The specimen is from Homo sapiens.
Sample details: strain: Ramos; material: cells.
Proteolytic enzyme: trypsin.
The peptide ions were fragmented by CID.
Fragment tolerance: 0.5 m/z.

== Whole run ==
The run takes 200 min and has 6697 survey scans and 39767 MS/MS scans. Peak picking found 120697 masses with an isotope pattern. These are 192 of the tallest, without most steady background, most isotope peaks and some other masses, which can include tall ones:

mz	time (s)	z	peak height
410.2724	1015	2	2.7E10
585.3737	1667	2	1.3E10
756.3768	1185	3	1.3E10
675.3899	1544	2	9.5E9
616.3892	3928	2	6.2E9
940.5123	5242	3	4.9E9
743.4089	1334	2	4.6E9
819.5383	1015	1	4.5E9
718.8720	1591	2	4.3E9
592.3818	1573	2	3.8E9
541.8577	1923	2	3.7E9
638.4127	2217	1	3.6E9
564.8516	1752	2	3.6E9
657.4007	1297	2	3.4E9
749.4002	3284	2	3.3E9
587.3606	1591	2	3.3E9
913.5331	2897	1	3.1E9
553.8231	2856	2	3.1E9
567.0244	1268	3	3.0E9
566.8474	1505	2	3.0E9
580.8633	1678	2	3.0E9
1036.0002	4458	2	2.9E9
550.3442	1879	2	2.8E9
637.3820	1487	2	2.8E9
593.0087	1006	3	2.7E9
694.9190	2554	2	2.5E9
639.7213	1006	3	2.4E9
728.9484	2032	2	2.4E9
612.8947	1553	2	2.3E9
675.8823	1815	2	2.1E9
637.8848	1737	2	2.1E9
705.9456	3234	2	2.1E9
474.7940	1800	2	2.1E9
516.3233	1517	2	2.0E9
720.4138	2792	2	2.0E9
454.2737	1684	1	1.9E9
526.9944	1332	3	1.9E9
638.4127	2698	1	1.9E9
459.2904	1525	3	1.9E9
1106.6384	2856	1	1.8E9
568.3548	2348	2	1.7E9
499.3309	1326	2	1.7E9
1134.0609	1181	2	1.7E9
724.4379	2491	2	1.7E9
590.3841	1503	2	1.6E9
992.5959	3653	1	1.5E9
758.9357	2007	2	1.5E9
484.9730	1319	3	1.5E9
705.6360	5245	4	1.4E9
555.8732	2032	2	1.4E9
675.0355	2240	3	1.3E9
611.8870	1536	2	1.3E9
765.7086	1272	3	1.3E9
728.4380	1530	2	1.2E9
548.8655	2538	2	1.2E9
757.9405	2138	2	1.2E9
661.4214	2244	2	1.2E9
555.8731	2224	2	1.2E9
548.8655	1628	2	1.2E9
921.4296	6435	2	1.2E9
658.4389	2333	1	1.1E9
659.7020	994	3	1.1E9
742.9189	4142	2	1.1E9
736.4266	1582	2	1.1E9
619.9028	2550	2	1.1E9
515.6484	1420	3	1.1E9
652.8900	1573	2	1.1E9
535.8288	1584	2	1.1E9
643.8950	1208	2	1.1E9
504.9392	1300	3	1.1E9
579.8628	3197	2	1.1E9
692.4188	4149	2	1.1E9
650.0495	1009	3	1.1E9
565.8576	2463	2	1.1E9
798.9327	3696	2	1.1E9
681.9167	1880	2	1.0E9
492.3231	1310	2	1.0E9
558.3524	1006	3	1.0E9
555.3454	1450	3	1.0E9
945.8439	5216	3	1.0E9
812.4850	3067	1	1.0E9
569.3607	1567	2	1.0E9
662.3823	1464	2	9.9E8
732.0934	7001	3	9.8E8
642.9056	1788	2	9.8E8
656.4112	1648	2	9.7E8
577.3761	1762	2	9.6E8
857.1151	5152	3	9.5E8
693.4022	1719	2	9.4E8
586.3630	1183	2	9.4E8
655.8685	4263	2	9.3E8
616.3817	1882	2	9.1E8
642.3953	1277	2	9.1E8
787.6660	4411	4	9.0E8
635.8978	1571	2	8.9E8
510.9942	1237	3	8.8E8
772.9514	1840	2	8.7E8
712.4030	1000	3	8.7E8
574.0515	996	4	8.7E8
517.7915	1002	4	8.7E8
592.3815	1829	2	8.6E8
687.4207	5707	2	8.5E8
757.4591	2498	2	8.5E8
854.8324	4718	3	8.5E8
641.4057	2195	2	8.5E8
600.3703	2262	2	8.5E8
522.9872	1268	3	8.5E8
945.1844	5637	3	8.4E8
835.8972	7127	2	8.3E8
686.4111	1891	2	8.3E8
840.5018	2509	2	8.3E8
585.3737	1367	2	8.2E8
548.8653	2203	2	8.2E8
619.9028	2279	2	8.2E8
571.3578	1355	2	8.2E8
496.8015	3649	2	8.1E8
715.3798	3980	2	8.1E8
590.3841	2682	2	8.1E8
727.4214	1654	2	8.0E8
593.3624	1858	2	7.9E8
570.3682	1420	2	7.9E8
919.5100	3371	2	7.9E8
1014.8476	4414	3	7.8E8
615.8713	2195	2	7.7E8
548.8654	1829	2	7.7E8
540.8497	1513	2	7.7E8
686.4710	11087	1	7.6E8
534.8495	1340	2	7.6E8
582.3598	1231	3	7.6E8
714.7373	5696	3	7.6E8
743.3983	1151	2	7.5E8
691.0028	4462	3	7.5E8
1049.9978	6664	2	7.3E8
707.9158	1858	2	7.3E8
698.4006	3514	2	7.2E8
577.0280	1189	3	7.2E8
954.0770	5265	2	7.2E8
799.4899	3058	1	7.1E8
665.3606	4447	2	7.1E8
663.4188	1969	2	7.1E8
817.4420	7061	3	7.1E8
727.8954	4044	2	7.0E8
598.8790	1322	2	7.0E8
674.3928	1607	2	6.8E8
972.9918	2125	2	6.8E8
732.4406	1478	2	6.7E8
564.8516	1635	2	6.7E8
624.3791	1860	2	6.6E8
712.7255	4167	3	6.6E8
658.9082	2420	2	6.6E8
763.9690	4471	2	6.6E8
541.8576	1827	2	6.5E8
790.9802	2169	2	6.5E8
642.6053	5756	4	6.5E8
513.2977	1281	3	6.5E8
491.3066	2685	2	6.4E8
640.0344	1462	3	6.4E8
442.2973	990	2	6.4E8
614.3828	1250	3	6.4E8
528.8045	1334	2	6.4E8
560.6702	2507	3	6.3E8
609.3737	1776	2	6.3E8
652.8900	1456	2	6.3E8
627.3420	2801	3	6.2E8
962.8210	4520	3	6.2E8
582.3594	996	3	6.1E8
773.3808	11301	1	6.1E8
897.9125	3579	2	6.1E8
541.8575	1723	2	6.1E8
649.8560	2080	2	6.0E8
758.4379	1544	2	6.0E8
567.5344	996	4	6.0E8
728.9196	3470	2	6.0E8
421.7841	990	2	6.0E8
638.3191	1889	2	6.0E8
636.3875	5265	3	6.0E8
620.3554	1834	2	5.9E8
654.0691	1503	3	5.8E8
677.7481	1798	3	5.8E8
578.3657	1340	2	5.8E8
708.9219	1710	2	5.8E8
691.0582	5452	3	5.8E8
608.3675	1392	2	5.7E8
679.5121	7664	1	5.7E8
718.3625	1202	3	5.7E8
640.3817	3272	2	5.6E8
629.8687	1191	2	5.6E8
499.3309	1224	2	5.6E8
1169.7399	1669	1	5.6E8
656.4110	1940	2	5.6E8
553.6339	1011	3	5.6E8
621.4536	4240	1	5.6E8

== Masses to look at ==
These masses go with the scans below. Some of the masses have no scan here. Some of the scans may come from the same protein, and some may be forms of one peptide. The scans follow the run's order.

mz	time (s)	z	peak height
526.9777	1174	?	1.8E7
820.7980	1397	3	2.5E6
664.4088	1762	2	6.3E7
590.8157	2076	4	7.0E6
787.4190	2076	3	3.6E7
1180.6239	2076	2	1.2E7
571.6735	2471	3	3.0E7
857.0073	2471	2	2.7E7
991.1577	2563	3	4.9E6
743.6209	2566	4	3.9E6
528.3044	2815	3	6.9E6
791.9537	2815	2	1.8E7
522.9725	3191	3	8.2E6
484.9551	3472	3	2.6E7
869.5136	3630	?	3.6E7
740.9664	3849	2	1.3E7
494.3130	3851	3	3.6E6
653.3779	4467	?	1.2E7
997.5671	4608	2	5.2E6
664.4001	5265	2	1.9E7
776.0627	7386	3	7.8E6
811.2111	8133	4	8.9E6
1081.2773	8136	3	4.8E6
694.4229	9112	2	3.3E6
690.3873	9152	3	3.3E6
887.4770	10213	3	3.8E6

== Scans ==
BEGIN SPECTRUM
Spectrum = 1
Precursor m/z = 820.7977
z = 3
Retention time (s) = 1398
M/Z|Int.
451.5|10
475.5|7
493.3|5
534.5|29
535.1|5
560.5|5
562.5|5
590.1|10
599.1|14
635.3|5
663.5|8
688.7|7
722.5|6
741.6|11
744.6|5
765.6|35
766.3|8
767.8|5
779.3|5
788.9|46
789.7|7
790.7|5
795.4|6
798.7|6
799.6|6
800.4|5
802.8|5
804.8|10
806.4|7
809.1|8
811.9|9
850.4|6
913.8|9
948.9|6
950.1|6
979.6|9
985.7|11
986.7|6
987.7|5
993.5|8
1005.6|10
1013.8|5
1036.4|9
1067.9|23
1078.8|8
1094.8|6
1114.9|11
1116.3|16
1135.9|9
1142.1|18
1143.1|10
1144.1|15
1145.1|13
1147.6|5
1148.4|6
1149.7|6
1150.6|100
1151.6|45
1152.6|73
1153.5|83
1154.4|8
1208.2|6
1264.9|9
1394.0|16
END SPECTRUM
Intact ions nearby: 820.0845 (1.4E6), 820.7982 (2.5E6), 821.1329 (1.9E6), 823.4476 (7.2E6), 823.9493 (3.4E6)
Peak annotations:
451.5 → y1
475.5 → b2
534.5 → a3 or y4^2
562.5 → b3
599.1 → y5^2 or y11-18^3
688.7 → b11-18^2
741.6 → y8^2
806.4 → y9^2
950.1 → y12^2
979.6 → b7
993.5 → y13^2
1005.6 → b14^2
1067.9 → y4
1135.9 → b9
1264.9 → b10
1394.0 → b11
Putative IDs:
1. [TMTpro]-GISSSNEGVEEPSK[TMTpro]K[TMTpro] (prob. 99%)
Source protein: CDKN2A-interacting protein (CDKN2AIP, Q9NXV6)

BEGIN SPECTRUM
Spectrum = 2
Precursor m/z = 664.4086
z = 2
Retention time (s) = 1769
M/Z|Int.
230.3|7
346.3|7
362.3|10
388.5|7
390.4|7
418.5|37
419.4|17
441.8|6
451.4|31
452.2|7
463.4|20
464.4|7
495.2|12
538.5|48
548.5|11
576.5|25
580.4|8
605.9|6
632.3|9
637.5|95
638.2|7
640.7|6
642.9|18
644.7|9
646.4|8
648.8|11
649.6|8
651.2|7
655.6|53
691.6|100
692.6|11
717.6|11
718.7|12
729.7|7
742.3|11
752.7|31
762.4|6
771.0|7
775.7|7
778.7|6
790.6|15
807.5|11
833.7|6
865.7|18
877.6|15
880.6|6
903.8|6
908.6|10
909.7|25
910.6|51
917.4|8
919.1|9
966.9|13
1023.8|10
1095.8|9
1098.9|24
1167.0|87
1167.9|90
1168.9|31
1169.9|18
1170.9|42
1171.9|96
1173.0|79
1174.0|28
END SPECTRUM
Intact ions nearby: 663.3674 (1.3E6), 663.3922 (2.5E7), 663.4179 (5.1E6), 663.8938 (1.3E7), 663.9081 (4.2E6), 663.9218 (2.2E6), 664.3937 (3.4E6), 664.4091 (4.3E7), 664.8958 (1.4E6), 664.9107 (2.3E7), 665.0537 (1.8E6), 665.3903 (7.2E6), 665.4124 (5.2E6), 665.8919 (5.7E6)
Peak annotations:
362.3 → b1
451.4 → y1
452.2 → y1 M+1
463.4 → b2
464.4 → b2 M+1
538.5 → y2
548.5 → a3
576.5 → b3
637.5 → y3
655.6 → parent-18^2
691.6 → b4
692.6 → b4 M+1
752.7 → y4
790.6 → b5
865.7 → y5
877.6 → b6
Putative IDs:
1. [TMTpro]-GTIDVSK[TMTpro] (prob. 99%)
Source protein: DNA polymerase delta subunit 2 (POLD2, P49005)

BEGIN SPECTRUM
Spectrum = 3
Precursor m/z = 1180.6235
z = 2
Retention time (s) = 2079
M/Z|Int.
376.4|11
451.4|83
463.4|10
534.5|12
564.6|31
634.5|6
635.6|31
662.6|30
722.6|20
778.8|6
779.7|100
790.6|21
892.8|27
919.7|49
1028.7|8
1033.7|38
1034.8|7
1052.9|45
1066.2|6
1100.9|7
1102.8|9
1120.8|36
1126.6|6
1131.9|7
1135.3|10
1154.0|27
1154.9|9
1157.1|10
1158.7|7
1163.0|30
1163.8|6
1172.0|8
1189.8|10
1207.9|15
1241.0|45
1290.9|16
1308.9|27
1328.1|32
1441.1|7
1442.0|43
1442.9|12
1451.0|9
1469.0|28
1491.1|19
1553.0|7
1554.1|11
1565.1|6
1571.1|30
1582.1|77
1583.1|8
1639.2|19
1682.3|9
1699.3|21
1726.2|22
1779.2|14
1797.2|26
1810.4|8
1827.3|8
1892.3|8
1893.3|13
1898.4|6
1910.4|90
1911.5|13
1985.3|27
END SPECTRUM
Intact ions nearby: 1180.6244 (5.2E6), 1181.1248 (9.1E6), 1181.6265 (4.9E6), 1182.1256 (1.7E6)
Peak annotations:
376.4 → b1
451.4 → y1
463.4 → b2
534.5 → b3
564.6 → y2
634.5 → a4
635.6 → y3
662.6 → b4
722.6 → y4
779.7 → y5
790.6 → b5
892.8 → y6
919.7 → b6
1033.7 → b7
1034.8 → b7 M+1
1052.9 → y7
1102.8 → b8-18
1120.8 → b8
1154.0 → y8
1154.9 → y8 M+1
1172.0 → parent-18^2
1189.8 → b9-18
1207.9 → b9
1241.0 → y9
1290.9 → b10-18
1308.9 → b10
1328.1 → y10
1441.1 → a11
1442.0 → y11
1442.9 → y11 M+1
1451.0 → b11-18
1469.0 → b11
1553.0 → y12-18
1554.1 → y12-17 or a12
1565.1 → b12-17
1571.1 → y12
1582.1 → b12
1583.1 → b12 M+1
1639.2 → b13
1699.3 → y13
1726.2 → b14
1779.2 → b15-18
1797.2 → b15
1827.3 → y14
1892.3 → b16-18
1893.3 → b16-17
1898.4 → y15
1910.4 → b16
1911.5 → b16 M+1
1985.3 → y16
Putative IDs:
1. [TMTpro]-ASAQQENSSTC[Carbamidomethyl]IGSAIK[TMTpro] (prob. 99%)
Source protein: CDKN2A-interacting protein (CDKN2AIP, Q9NXV6)

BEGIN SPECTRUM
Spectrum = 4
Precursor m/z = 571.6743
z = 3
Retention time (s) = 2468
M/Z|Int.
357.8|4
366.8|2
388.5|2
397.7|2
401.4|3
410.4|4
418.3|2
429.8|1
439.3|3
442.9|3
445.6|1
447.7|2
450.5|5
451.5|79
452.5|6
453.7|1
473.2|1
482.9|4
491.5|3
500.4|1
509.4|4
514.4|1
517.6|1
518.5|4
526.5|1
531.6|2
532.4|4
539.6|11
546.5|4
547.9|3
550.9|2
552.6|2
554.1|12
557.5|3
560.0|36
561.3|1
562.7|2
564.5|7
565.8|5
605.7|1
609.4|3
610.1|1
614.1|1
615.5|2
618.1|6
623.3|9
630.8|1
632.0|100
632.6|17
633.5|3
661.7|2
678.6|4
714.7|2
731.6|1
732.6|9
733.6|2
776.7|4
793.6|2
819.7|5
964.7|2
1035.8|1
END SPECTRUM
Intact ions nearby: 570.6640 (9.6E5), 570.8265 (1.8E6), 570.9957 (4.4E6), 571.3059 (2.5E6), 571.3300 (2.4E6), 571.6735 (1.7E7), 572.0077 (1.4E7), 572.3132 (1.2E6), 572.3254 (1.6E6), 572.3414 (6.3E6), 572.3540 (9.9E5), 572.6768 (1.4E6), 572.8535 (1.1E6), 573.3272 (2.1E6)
Peak annotations:
401.4 → b6-18^2
410.4 → b6^2
451.5 → y1
452.5 → y1 M+1
491.5 → y6^2
509.4 → b8-18^2
546.5 → b3
564.5 → y2
615.5 → b4-18
632.0 → b10^2
678.6 → y3
732.6 → b5
733.6 → b5 M+1
776.7 → y4-17
819.7 → b6
Putative IDs:
1. [TMTpro]-AAVSVSTDNIK[TMTpro] (prob. 99%)
Source protein: A-kinase anchor protein 11 (AKAP11, Q9UKA4)

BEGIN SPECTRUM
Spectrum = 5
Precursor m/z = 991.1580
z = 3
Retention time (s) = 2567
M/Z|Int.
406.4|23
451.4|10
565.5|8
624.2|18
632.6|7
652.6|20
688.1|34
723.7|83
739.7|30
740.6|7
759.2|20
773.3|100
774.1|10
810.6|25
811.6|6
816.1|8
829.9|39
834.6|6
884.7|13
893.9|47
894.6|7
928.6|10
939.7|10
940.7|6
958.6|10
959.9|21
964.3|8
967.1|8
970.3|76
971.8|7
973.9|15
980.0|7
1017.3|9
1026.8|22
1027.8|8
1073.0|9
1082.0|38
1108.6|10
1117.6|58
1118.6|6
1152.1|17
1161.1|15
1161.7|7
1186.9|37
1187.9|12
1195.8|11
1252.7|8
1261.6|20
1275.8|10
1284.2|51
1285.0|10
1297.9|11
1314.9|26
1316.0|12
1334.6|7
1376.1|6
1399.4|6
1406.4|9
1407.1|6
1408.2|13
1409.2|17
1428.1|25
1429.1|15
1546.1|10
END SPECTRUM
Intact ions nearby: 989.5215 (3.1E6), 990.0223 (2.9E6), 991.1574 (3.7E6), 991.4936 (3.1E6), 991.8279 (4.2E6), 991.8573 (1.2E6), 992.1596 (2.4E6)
Peak annotations:
406.4 → b1
451.4 → y1
565.5 → y2
624.2 → b8^2
652.6 → y3
688.1 → b9^2
723.7 → b10^2
739.7 → y4
740.6 → y4 M+1
773.3 → b11^2
810.6 → y5
811.6 → y5 M+1
829.9 → b12^2
834.6 → b5
884.7 → b13-18^2
893.9 → b13^2
939.7 → y6
940.7 → y6 M+1
971.8 → b6
973.9 → b14^2
1017.3 → b15^2
1026.8 → y7
1027.8 → y7 M+1
1073.0 → b16-18^2
1186.9 → y8 or y18^2
1297.9 → y9-17
1314.9 → y9
1316.0 → y9 M+1
1428.1 → y10
1429.1 → y10 M+1
Putative IDs:
1. [TMTpro]-TPPFSHC[Carbamidomethyl]DQAVLQC[Carbamidomethyl]SEASSNK[TMTpro] (prob. 99%)
Source protein: A-kinase anchor protein 11 (AKAP11, Q9UKA4)

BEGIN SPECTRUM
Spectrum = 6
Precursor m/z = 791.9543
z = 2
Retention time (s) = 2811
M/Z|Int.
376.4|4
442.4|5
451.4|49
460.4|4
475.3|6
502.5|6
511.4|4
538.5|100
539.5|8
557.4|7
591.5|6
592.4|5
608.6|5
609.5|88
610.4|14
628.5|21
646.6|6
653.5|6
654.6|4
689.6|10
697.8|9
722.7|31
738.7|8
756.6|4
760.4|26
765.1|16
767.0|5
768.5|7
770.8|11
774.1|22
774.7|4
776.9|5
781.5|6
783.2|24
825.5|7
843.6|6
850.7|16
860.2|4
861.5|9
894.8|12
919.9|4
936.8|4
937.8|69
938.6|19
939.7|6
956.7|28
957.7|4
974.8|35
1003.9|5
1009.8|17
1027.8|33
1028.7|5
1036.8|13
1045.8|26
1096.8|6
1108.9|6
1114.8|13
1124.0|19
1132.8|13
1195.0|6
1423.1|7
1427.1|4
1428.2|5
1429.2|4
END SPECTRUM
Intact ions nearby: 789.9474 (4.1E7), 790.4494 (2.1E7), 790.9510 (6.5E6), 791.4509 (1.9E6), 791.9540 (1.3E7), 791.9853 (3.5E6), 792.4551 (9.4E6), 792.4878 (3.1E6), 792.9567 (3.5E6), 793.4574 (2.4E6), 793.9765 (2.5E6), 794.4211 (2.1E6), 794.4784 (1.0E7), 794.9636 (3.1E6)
Peak annotations:
442.4 → b5-18
451.4 → y1
460.4 → b5
538.5 → y2
539.5 → y2 M+1
591.5 → y3-18
609.5 → y3
610.4 → y3 M+1
628.5 → b7-18
646.6 → b7
722.7 → y4
783.2 → parent-18^2
843.6 → b9-18
850.7 → y5
861.5 → b9
937.8 → y6
938.6 → y6 M+1
956.7 → b10-18
974.8 → b10
1027.8 → b11-18
1036.8 → y7
1045.8 → b11
1114.8 → b12-18
1124.0 → y8
1132.8 → b12
1195.0 → y9
Putative IDs:
1. STSLASVSQLASK[TMTpro] (prob. 99%)
Source protein: CDKN2A-interacting protein (CDKN2AIP, Q9NXV6)

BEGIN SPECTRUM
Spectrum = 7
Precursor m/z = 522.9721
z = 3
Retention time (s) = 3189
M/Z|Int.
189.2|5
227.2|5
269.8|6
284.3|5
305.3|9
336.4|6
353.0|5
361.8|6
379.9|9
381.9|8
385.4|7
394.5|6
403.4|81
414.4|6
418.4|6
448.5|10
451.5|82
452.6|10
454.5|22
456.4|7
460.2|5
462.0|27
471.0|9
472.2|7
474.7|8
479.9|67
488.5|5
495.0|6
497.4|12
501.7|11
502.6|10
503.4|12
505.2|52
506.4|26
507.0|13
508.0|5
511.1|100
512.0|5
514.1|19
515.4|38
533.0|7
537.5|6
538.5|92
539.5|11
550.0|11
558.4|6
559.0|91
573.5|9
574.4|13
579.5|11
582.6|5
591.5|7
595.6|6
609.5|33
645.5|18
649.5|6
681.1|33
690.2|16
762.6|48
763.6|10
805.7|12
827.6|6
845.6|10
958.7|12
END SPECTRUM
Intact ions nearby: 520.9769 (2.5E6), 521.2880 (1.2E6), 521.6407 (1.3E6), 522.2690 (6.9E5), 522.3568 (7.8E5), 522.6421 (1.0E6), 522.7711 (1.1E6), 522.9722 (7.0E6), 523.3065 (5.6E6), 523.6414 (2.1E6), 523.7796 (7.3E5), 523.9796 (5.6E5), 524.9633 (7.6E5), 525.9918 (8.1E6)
Peak annotations:
189.2 → b2
269.8 → y2^2
305.3 → y3^2
361.8 → y4^2
414.4 → b9-18^2
451.5 → y1
452.6 → y1 M+1
462.0 → y6^2
471.0 → b10-18^2
479.9 → b10^2
488.5 → y7-18^2
497.4 → y7^2
503.4 → b5
515.4 → b11^2
533.0 → y8^2
538.5 → y2
539.5 → y2 M+1
550.0 → b12-18^2
559.0 → b12^2
573.5 → y9-18^2
574.4 → b6
582.6 → y9^2
591.5 → y3-18
609.5 → y3
645.5 → b7
690.2 → y11^2
827.6 → b9-18
845.6 → b9
958.7 → b10
Putative IDs:
1. STSQVAASLLASK[TMTpro] (prob. 99%)
Source protein: CDKN2A-interacting protein (CDKN2AIP, Q9NXV6)

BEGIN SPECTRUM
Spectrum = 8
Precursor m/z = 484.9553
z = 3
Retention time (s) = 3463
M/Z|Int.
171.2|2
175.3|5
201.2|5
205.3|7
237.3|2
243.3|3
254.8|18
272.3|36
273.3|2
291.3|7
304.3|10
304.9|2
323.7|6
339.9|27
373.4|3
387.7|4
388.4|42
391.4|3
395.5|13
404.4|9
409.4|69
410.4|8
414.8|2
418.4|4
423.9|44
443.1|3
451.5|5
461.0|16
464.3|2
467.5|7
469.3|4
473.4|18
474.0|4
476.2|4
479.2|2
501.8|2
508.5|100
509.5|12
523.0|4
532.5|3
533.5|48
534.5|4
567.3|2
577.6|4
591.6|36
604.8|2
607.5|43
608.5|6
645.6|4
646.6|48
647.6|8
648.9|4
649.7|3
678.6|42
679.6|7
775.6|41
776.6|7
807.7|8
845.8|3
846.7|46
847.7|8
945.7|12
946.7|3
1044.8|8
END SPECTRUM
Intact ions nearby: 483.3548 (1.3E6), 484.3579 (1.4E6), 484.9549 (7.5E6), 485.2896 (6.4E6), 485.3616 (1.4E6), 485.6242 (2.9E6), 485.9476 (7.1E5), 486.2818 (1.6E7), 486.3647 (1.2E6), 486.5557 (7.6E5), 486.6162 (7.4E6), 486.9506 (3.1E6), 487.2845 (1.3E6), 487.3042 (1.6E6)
Peak annotations:
175.3 → y1
205.3 → y3^2
254.8 → y4^2
272.3 → y2
304.3 → y5^2
339.9 → y6^2
388.4 → b4^2
391.4 → y3-18
395.5 → y7-18^2
404.4 → y7^2
409.4 → y3
410.4 → y3 M+1
418.4 → b1
423.9 → b5^2
461.0 → y8^2
473.4 → b6^2
508.5 → y4
509.5 → y4 M+1
523.0 → b7^2
533.5 → b2
534.5 → b2 M+1
591.6 → b8^2
607.5 → y5
608.5 → y5 M+1
646.6 → b3
647.6 → b3 M+1
678.6 → y6
679.6 → y6 M+1
775.6 → b4
776.6 → b4 M+1
807.7 → y7
846.7 → b5
847.7 → b5 M+1
945.7 → b6
946.7 → b6 M+1
1044.8 → b7
Putative IDs:
1. [TMTpro]-LDIEAVVHPR (prob. 99%)
Source protein: A-kinase anchor protein 11 (AKAP11, Q9UKA4)

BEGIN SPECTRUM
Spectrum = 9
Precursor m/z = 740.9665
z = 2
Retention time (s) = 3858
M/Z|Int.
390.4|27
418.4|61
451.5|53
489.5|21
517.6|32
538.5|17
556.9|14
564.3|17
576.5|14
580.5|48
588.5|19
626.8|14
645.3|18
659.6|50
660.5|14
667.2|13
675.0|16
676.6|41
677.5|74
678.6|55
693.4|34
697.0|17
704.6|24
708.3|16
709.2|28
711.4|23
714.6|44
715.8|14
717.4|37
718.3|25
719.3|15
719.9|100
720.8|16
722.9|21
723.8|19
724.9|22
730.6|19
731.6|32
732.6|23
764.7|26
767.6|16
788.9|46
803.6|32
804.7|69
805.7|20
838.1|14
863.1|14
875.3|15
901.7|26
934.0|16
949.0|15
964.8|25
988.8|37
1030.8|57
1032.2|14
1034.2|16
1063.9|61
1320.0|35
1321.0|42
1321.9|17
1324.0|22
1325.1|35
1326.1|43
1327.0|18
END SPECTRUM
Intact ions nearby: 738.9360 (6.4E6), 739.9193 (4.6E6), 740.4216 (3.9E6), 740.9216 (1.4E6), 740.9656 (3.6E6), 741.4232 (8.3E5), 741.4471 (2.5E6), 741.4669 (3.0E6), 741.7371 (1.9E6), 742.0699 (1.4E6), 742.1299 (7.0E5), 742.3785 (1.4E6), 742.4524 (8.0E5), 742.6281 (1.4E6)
Peak annotations:
390.4 → a1
418.4 → b1
451.5 → y1
489.5 → a2
517.6 → b2
580.5 → y2
588.5 → b3
693.4 → y3
717.4 → b4
764.7 → y4
901.7 → b6
964.8 → y6
1030.8 → b7
1063.9 → y7
Putative IDs:
1. [TMTpro]-IVAEAIEK[TMTpro] (prob. 99%)
Source protein: A-kinase anchor protein 11 (AKAP11, Q9UKA4)

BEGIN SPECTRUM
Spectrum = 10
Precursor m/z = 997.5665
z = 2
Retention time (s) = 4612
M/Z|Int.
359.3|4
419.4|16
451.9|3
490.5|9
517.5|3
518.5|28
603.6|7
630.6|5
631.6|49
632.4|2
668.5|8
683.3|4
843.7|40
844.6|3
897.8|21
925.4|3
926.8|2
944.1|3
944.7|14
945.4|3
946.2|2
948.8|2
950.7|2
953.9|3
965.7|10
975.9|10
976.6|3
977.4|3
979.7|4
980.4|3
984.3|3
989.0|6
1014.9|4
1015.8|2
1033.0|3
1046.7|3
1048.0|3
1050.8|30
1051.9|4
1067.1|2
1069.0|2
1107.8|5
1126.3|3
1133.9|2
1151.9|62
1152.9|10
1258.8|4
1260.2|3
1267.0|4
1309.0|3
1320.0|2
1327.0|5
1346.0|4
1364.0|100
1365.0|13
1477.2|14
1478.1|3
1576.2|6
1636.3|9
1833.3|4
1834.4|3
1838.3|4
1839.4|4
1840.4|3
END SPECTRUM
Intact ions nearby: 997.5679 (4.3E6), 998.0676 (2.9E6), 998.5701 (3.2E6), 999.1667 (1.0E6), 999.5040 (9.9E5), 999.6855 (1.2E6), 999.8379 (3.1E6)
Peak annotations:
359.3 → y3
419.4 → b1
490.5 → a2
518.5 → b2
603.6 → a3
631.6 → b3
632.4 → b3 M+1
668.5 → y6
843.7 → b5
844.6 → b5 M+1
926.8 → b6-18
944.7 → b6
953.9 → y9
989.0 → parent-18^2
1050.8 → y10
1051.9 → y10 M+1
1133.9 → y11-18
1151.9 → y11
1152.9 → y11 M+1
1267.0 → y12
1309.0 → b10-18
1327.0 → b10
1346.0 → y13-18
1364.0 → y13
1365.0 → y13 M+1
1477.2 → y14
1478.1 → y14 M+1
1576.2 → y15
1636.3 → b13
Putative IDs:
1. [TMTpro]-NVIPDTPPSTPLVPSR (prob. 99%)
Source protein: A-kinase anchor protein 11 (AKAP11, Q9UKA4)

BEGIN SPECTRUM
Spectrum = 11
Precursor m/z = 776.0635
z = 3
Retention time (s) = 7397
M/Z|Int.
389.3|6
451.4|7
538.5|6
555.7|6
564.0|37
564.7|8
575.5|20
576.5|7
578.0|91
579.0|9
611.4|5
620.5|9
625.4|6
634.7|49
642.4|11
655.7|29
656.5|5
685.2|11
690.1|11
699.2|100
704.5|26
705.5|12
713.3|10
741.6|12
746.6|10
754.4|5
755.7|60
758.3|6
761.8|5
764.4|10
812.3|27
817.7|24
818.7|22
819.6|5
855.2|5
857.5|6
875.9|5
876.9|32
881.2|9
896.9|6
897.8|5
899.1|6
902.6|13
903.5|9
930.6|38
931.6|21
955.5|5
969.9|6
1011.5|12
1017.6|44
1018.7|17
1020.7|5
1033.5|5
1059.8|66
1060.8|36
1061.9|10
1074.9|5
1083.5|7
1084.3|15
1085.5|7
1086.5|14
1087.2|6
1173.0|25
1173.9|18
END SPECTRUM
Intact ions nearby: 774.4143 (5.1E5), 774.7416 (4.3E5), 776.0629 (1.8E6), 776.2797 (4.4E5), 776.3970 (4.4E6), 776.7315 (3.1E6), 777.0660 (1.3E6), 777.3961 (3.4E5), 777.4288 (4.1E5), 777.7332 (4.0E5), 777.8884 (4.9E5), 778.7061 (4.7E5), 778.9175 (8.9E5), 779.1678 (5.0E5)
Peak annotations:
389.3 → y3
575.5 → y4
576.5 → y4 M+1
578.0 → b7^2
620.5 → y15^3
634.7 → b8^2
642.4 → b3
655.7 → y10^2
690.1 → b9-18^2
699.2 → b9^2
704.5 → y5
705.5 → y5 M+1
713.3 → y11^2
746.6 → b10-18^2
755.7 → b10^2
812.3 → b11^2
817.7 → y6
902.6 → b5
903.5 → b5 M+1
930.6 → y7
931.6 → y7 M+1
1017.6 → b6
1018.7 → b6 M+1
1059.8 → y8
1060.8 → y8 M+1
1173.0 → y9
1173.9 → y9 M+1
Putative IDs:
1. [TMTpro]-YSSMEDHLEILEWTLR (prob. 99%)
Source protein: DNA polymerase delta subunit 2 (POLD2, P49005)

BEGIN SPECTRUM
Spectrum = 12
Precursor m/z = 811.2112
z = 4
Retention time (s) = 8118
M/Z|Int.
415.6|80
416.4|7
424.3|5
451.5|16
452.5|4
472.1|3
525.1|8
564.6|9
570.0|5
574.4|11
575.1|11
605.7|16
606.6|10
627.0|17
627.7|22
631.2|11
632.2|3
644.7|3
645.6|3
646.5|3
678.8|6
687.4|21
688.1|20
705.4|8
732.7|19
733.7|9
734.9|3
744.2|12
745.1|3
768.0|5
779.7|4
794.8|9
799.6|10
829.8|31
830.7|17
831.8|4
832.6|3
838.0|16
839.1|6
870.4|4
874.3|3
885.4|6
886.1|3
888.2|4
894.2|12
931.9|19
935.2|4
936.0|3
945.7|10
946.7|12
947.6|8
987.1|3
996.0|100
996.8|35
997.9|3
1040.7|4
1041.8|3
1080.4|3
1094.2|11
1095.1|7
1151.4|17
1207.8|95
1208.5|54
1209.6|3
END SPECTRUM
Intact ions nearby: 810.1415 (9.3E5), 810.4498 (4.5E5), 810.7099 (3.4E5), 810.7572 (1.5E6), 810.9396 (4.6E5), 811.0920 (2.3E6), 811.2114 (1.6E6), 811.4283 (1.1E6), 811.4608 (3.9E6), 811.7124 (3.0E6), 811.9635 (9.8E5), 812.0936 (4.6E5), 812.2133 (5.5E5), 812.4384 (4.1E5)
Peak annotations:
415.6 → y5^2
451.5 → y1
452.5 → y1 M+1
472.1 → y6^2
525.1 → b7^2
564.6 → y2
627.0 → y9^2
631.2 → b9^2
732.7 → y4
733.7 → y4 M+1
829.8 → y5
830.7 → y5 M+1
935.2 → y14^2
Putative IDs:
1. [TMTpro]-GSEIEDLVLLDEESRPVNLPPALK[TMTpro] (prob. 90%)
Source protein: CDKN2A-interacting protein (CDKN2AIP, Q9NXV6)

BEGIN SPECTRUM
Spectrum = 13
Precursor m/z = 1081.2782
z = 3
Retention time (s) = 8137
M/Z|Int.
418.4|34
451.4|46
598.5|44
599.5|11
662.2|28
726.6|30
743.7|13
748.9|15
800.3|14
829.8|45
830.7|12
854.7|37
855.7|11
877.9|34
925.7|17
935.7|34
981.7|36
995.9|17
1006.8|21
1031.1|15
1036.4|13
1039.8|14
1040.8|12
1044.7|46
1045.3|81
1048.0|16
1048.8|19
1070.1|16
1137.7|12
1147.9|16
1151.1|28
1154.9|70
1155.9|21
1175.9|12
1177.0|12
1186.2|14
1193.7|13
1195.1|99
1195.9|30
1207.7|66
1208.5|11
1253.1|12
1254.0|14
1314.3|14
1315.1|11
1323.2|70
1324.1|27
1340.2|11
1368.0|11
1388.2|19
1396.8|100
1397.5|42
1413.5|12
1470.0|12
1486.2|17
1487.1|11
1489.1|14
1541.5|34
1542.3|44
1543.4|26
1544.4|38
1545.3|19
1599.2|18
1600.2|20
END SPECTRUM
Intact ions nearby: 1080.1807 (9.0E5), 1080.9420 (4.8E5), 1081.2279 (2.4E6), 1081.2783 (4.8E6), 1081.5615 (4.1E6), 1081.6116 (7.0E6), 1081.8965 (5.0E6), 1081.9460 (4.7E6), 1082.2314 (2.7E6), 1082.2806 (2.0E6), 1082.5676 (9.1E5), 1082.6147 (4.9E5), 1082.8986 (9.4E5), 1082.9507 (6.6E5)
Peak annotations:
451.4 → y1
748.9 → y11^2
829.8 → y5
830.7 → y5 M+1
877.9 → y13^2
925.7 → y6-17
995.9 → b15^2
1147.9 → b8
1151.1 → b18^2
1253.1 → y9
1340.2 → b22^2
1397.5 → y22^2
1489.1 → b11
Putative IDs:
1. [TMTpro]-GSEIEDLVLLDEESRPVNLPPALK[TMTpro] (prob. 99%)
Source protein: CDKN2A-interacting protein (CDKN2AIP, Q9NXV6)

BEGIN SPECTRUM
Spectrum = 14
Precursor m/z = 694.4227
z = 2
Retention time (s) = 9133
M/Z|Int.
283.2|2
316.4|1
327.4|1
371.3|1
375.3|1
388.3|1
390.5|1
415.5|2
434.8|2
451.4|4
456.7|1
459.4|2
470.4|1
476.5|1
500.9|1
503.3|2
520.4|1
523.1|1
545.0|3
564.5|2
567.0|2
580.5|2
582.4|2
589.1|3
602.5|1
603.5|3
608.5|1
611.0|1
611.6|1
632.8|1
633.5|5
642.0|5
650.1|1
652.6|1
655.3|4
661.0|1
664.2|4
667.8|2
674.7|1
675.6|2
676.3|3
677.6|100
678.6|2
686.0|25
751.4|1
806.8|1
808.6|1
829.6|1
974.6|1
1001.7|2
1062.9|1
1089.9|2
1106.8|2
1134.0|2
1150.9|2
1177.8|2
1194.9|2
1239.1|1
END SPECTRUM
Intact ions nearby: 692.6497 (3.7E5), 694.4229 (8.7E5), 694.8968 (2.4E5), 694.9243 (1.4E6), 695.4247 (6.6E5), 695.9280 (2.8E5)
Peak annotations: none
Putative IDs: unknown

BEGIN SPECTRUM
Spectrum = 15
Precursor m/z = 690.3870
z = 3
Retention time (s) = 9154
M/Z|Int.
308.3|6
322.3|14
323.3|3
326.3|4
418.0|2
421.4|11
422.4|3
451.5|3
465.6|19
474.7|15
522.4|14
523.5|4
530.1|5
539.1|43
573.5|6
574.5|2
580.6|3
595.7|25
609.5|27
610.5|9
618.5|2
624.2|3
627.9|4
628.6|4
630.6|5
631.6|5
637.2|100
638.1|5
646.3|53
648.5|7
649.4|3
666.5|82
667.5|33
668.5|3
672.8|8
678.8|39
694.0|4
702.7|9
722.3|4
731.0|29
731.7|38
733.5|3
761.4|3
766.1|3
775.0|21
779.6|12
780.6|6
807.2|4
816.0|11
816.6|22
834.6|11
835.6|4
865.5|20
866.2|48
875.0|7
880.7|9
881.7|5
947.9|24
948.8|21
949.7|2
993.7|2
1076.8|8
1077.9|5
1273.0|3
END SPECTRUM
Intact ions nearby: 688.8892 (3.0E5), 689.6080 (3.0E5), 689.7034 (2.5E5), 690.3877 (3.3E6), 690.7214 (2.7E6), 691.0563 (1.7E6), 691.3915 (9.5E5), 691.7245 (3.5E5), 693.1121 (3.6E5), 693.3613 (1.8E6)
Peak annotations:
322.3 → y2
421.4 → y3
422.4 → y3 M+1
474.7 → b6^2
522.4 → y4
523.5 → y4 M+1
539.1 → b7^2
595.7 → b8^2
609.5 → y5
610.5 → y5 M+1
637.2 → b9-18^2
646.3 → b9^2
648.5 → y6-18
666.5 → y6
667.5 → y6 M+1
702.7 → b10^2
731.0 → b11^2
733.5 → b4
779.6 → y7
780.6 → y7 M+1
816.0 → b13-18^2
834.6 → b5
835.6 → b5 M+1
865.5 → b14-18^2
880.7 → y8
881.7 → y8 M+1
993.7 → y9
1076.8 → b7
1077.9 → b7 M+1
Putative IDs:
1. [TMTpro]-VVDDTLELTLGSTVFR (prob. 99%)
Source protein: A-kinase anchor protein 11 (AKAP11, Q9UKA4)

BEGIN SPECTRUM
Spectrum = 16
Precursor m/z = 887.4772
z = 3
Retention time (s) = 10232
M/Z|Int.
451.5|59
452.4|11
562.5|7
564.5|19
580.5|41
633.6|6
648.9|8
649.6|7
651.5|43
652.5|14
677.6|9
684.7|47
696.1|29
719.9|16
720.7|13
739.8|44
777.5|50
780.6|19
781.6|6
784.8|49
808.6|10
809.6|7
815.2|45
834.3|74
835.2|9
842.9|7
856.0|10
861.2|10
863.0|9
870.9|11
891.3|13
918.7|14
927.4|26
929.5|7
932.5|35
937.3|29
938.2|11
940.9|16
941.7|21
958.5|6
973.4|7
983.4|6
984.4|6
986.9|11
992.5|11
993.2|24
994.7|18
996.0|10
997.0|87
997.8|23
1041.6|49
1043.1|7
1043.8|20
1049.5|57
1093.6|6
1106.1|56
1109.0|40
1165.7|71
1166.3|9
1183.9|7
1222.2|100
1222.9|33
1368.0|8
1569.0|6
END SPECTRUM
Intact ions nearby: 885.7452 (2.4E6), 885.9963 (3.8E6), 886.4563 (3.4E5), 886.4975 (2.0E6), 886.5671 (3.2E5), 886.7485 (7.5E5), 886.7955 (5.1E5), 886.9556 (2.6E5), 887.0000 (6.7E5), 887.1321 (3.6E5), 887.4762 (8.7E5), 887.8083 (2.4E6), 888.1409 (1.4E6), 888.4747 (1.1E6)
Peak annotations:
451.5 → y1
452.4 → y1 M+1
562.5 → y2-18
580.5 → y2
633.6 → y3-18
648.9 → b9^2
651.5 → y3
652.5 → y3 M+1
684.7 → b10^2
719.9 → b11^2
739.8 → y11^2
780.6 → y4
781.6 → y4 M+1
784.8 → b12^2
834.3 → b13^2
861.2 → y14^2
994.7 → y6
1093.6 → y7
1165.7 → b8-18
1183.9 → b8
1222.9 → y8
1368.0 → b10
Putative IDs:
1. [TMTpro]-TLC[Carbamidomethyl]NFAGDLAAEVITEAEK[TMTpro] (prob. 99%)
Source protein: A-kinase anchor protein 11 (AKAP11, Q9UKA4)

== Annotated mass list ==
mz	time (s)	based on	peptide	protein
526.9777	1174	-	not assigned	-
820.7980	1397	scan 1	[TMTpro]-GISSSNEGVEEPSK[TMTpro]K[TMTpro]	CDKN2AIP
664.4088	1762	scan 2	[TMTpro]-GTIDVSK[TMTpro]	POLD2
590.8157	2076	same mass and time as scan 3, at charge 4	[TMTpro]-ASAQQENSSTC[Carbamidomethyl]IGSAIK[TMTpro]	CDKN2AIP
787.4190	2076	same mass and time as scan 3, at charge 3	[TMTpro]-ASAQQENSSTC[Carbamidomethyl]IGSAIK[TMTpro]	CDKN2AIP
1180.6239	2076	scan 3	[TMTpro]-ASAQQENSSTC[Carbamidomethyl]IGSAIK[TMTpro]	CDKN2AIP
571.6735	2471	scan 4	[TMTpro]-AAVSVSTDNIK[TMTpro]	AKAP11
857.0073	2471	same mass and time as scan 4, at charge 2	[TMTpro]-AAVSVSTDNIK[TMTpro]	AKAP11
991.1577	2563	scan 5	[TMTpro]-TPPFSHC[Carbamidomethyl]DQAVLQC[Carbamidomethyl]SEASSNK[TMTpro]	AKAP11
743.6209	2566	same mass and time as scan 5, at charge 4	[TMTpro]-TPPFSHC[Carbamidomethyl]DQAVLQC[Carbamidomethyl]SEASSNK[TMTpro]	AKAP11
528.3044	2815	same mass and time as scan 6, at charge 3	STSLASVSQLASK[TMTpro]	CDKN2AIP
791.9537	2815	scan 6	STSLASVSQLASK[TMTpro]	CDKN2AIP
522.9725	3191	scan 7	STSQVAASLLASK[TMTpro]	CDKN2AIP
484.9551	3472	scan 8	[TMTpro]-LDIEAVVHPR	AKAP11
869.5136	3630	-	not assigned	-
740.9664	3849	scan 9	[TMTpro]-IVAEAIEK[TMTpro]	AKAP11
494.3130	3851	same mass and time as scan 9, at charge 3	[TMTpro]-IVAEAIEK[TMTpro]	AKAP11
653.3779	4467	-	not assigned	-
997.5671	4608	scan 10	[TMTpro]-NVIPDTPPSTPLVPSR	AKAP11
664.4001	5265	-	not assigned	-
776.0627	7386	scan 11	[TMTpro]-YSSMEDHLEILEWTLR	POLD2
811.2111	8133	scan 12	[TMTpro]-GSEIEDLVLLDEESRPVNLPPALK[TMTpro]	CDKN2AIP
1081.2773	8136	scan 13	[TMTpro]-GSEIEDLVLLDEESRPVNLPPALK[TMTpro]	CDKN2AIP
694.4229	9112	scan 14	not assigned	-
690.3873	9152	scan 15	[TMTpro]-VVDDTLELTLGSTVFR	AKAP11
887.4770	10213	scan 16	[TMTpro]-TLC[Carbamidomethyl]NFAGDLAAEVITEAEK[TMTpro]	AKAP11

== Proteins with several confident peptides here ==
- Scans 1, 3, 6, 7, 12 and 13: 5 peptides of CDKN2A-interacting protein (CDKN2AIP, Q9NXV6). These scans cover residues 129-143, 168-184, 362-374, 387-399 and 551-574 of its 580 residues.
- Scans 2 and 11: 2 peptides of DNA polymerase delta subunit 2 (POLD2, P49005). These scans cover residues 146-152 and 355-370 of its 469 residues.
- Scans 4, 5, 8, 9, 10, 15 and 16: 7 peptides of A-kinase anchor protein 11 (AKAP11, Q9UKA4). These scans cover residues 716-726, 915-935, 1095-1110, 1255-1273, 1304-1313, 1547-1562 and 1654-1661 of its 1901 residues.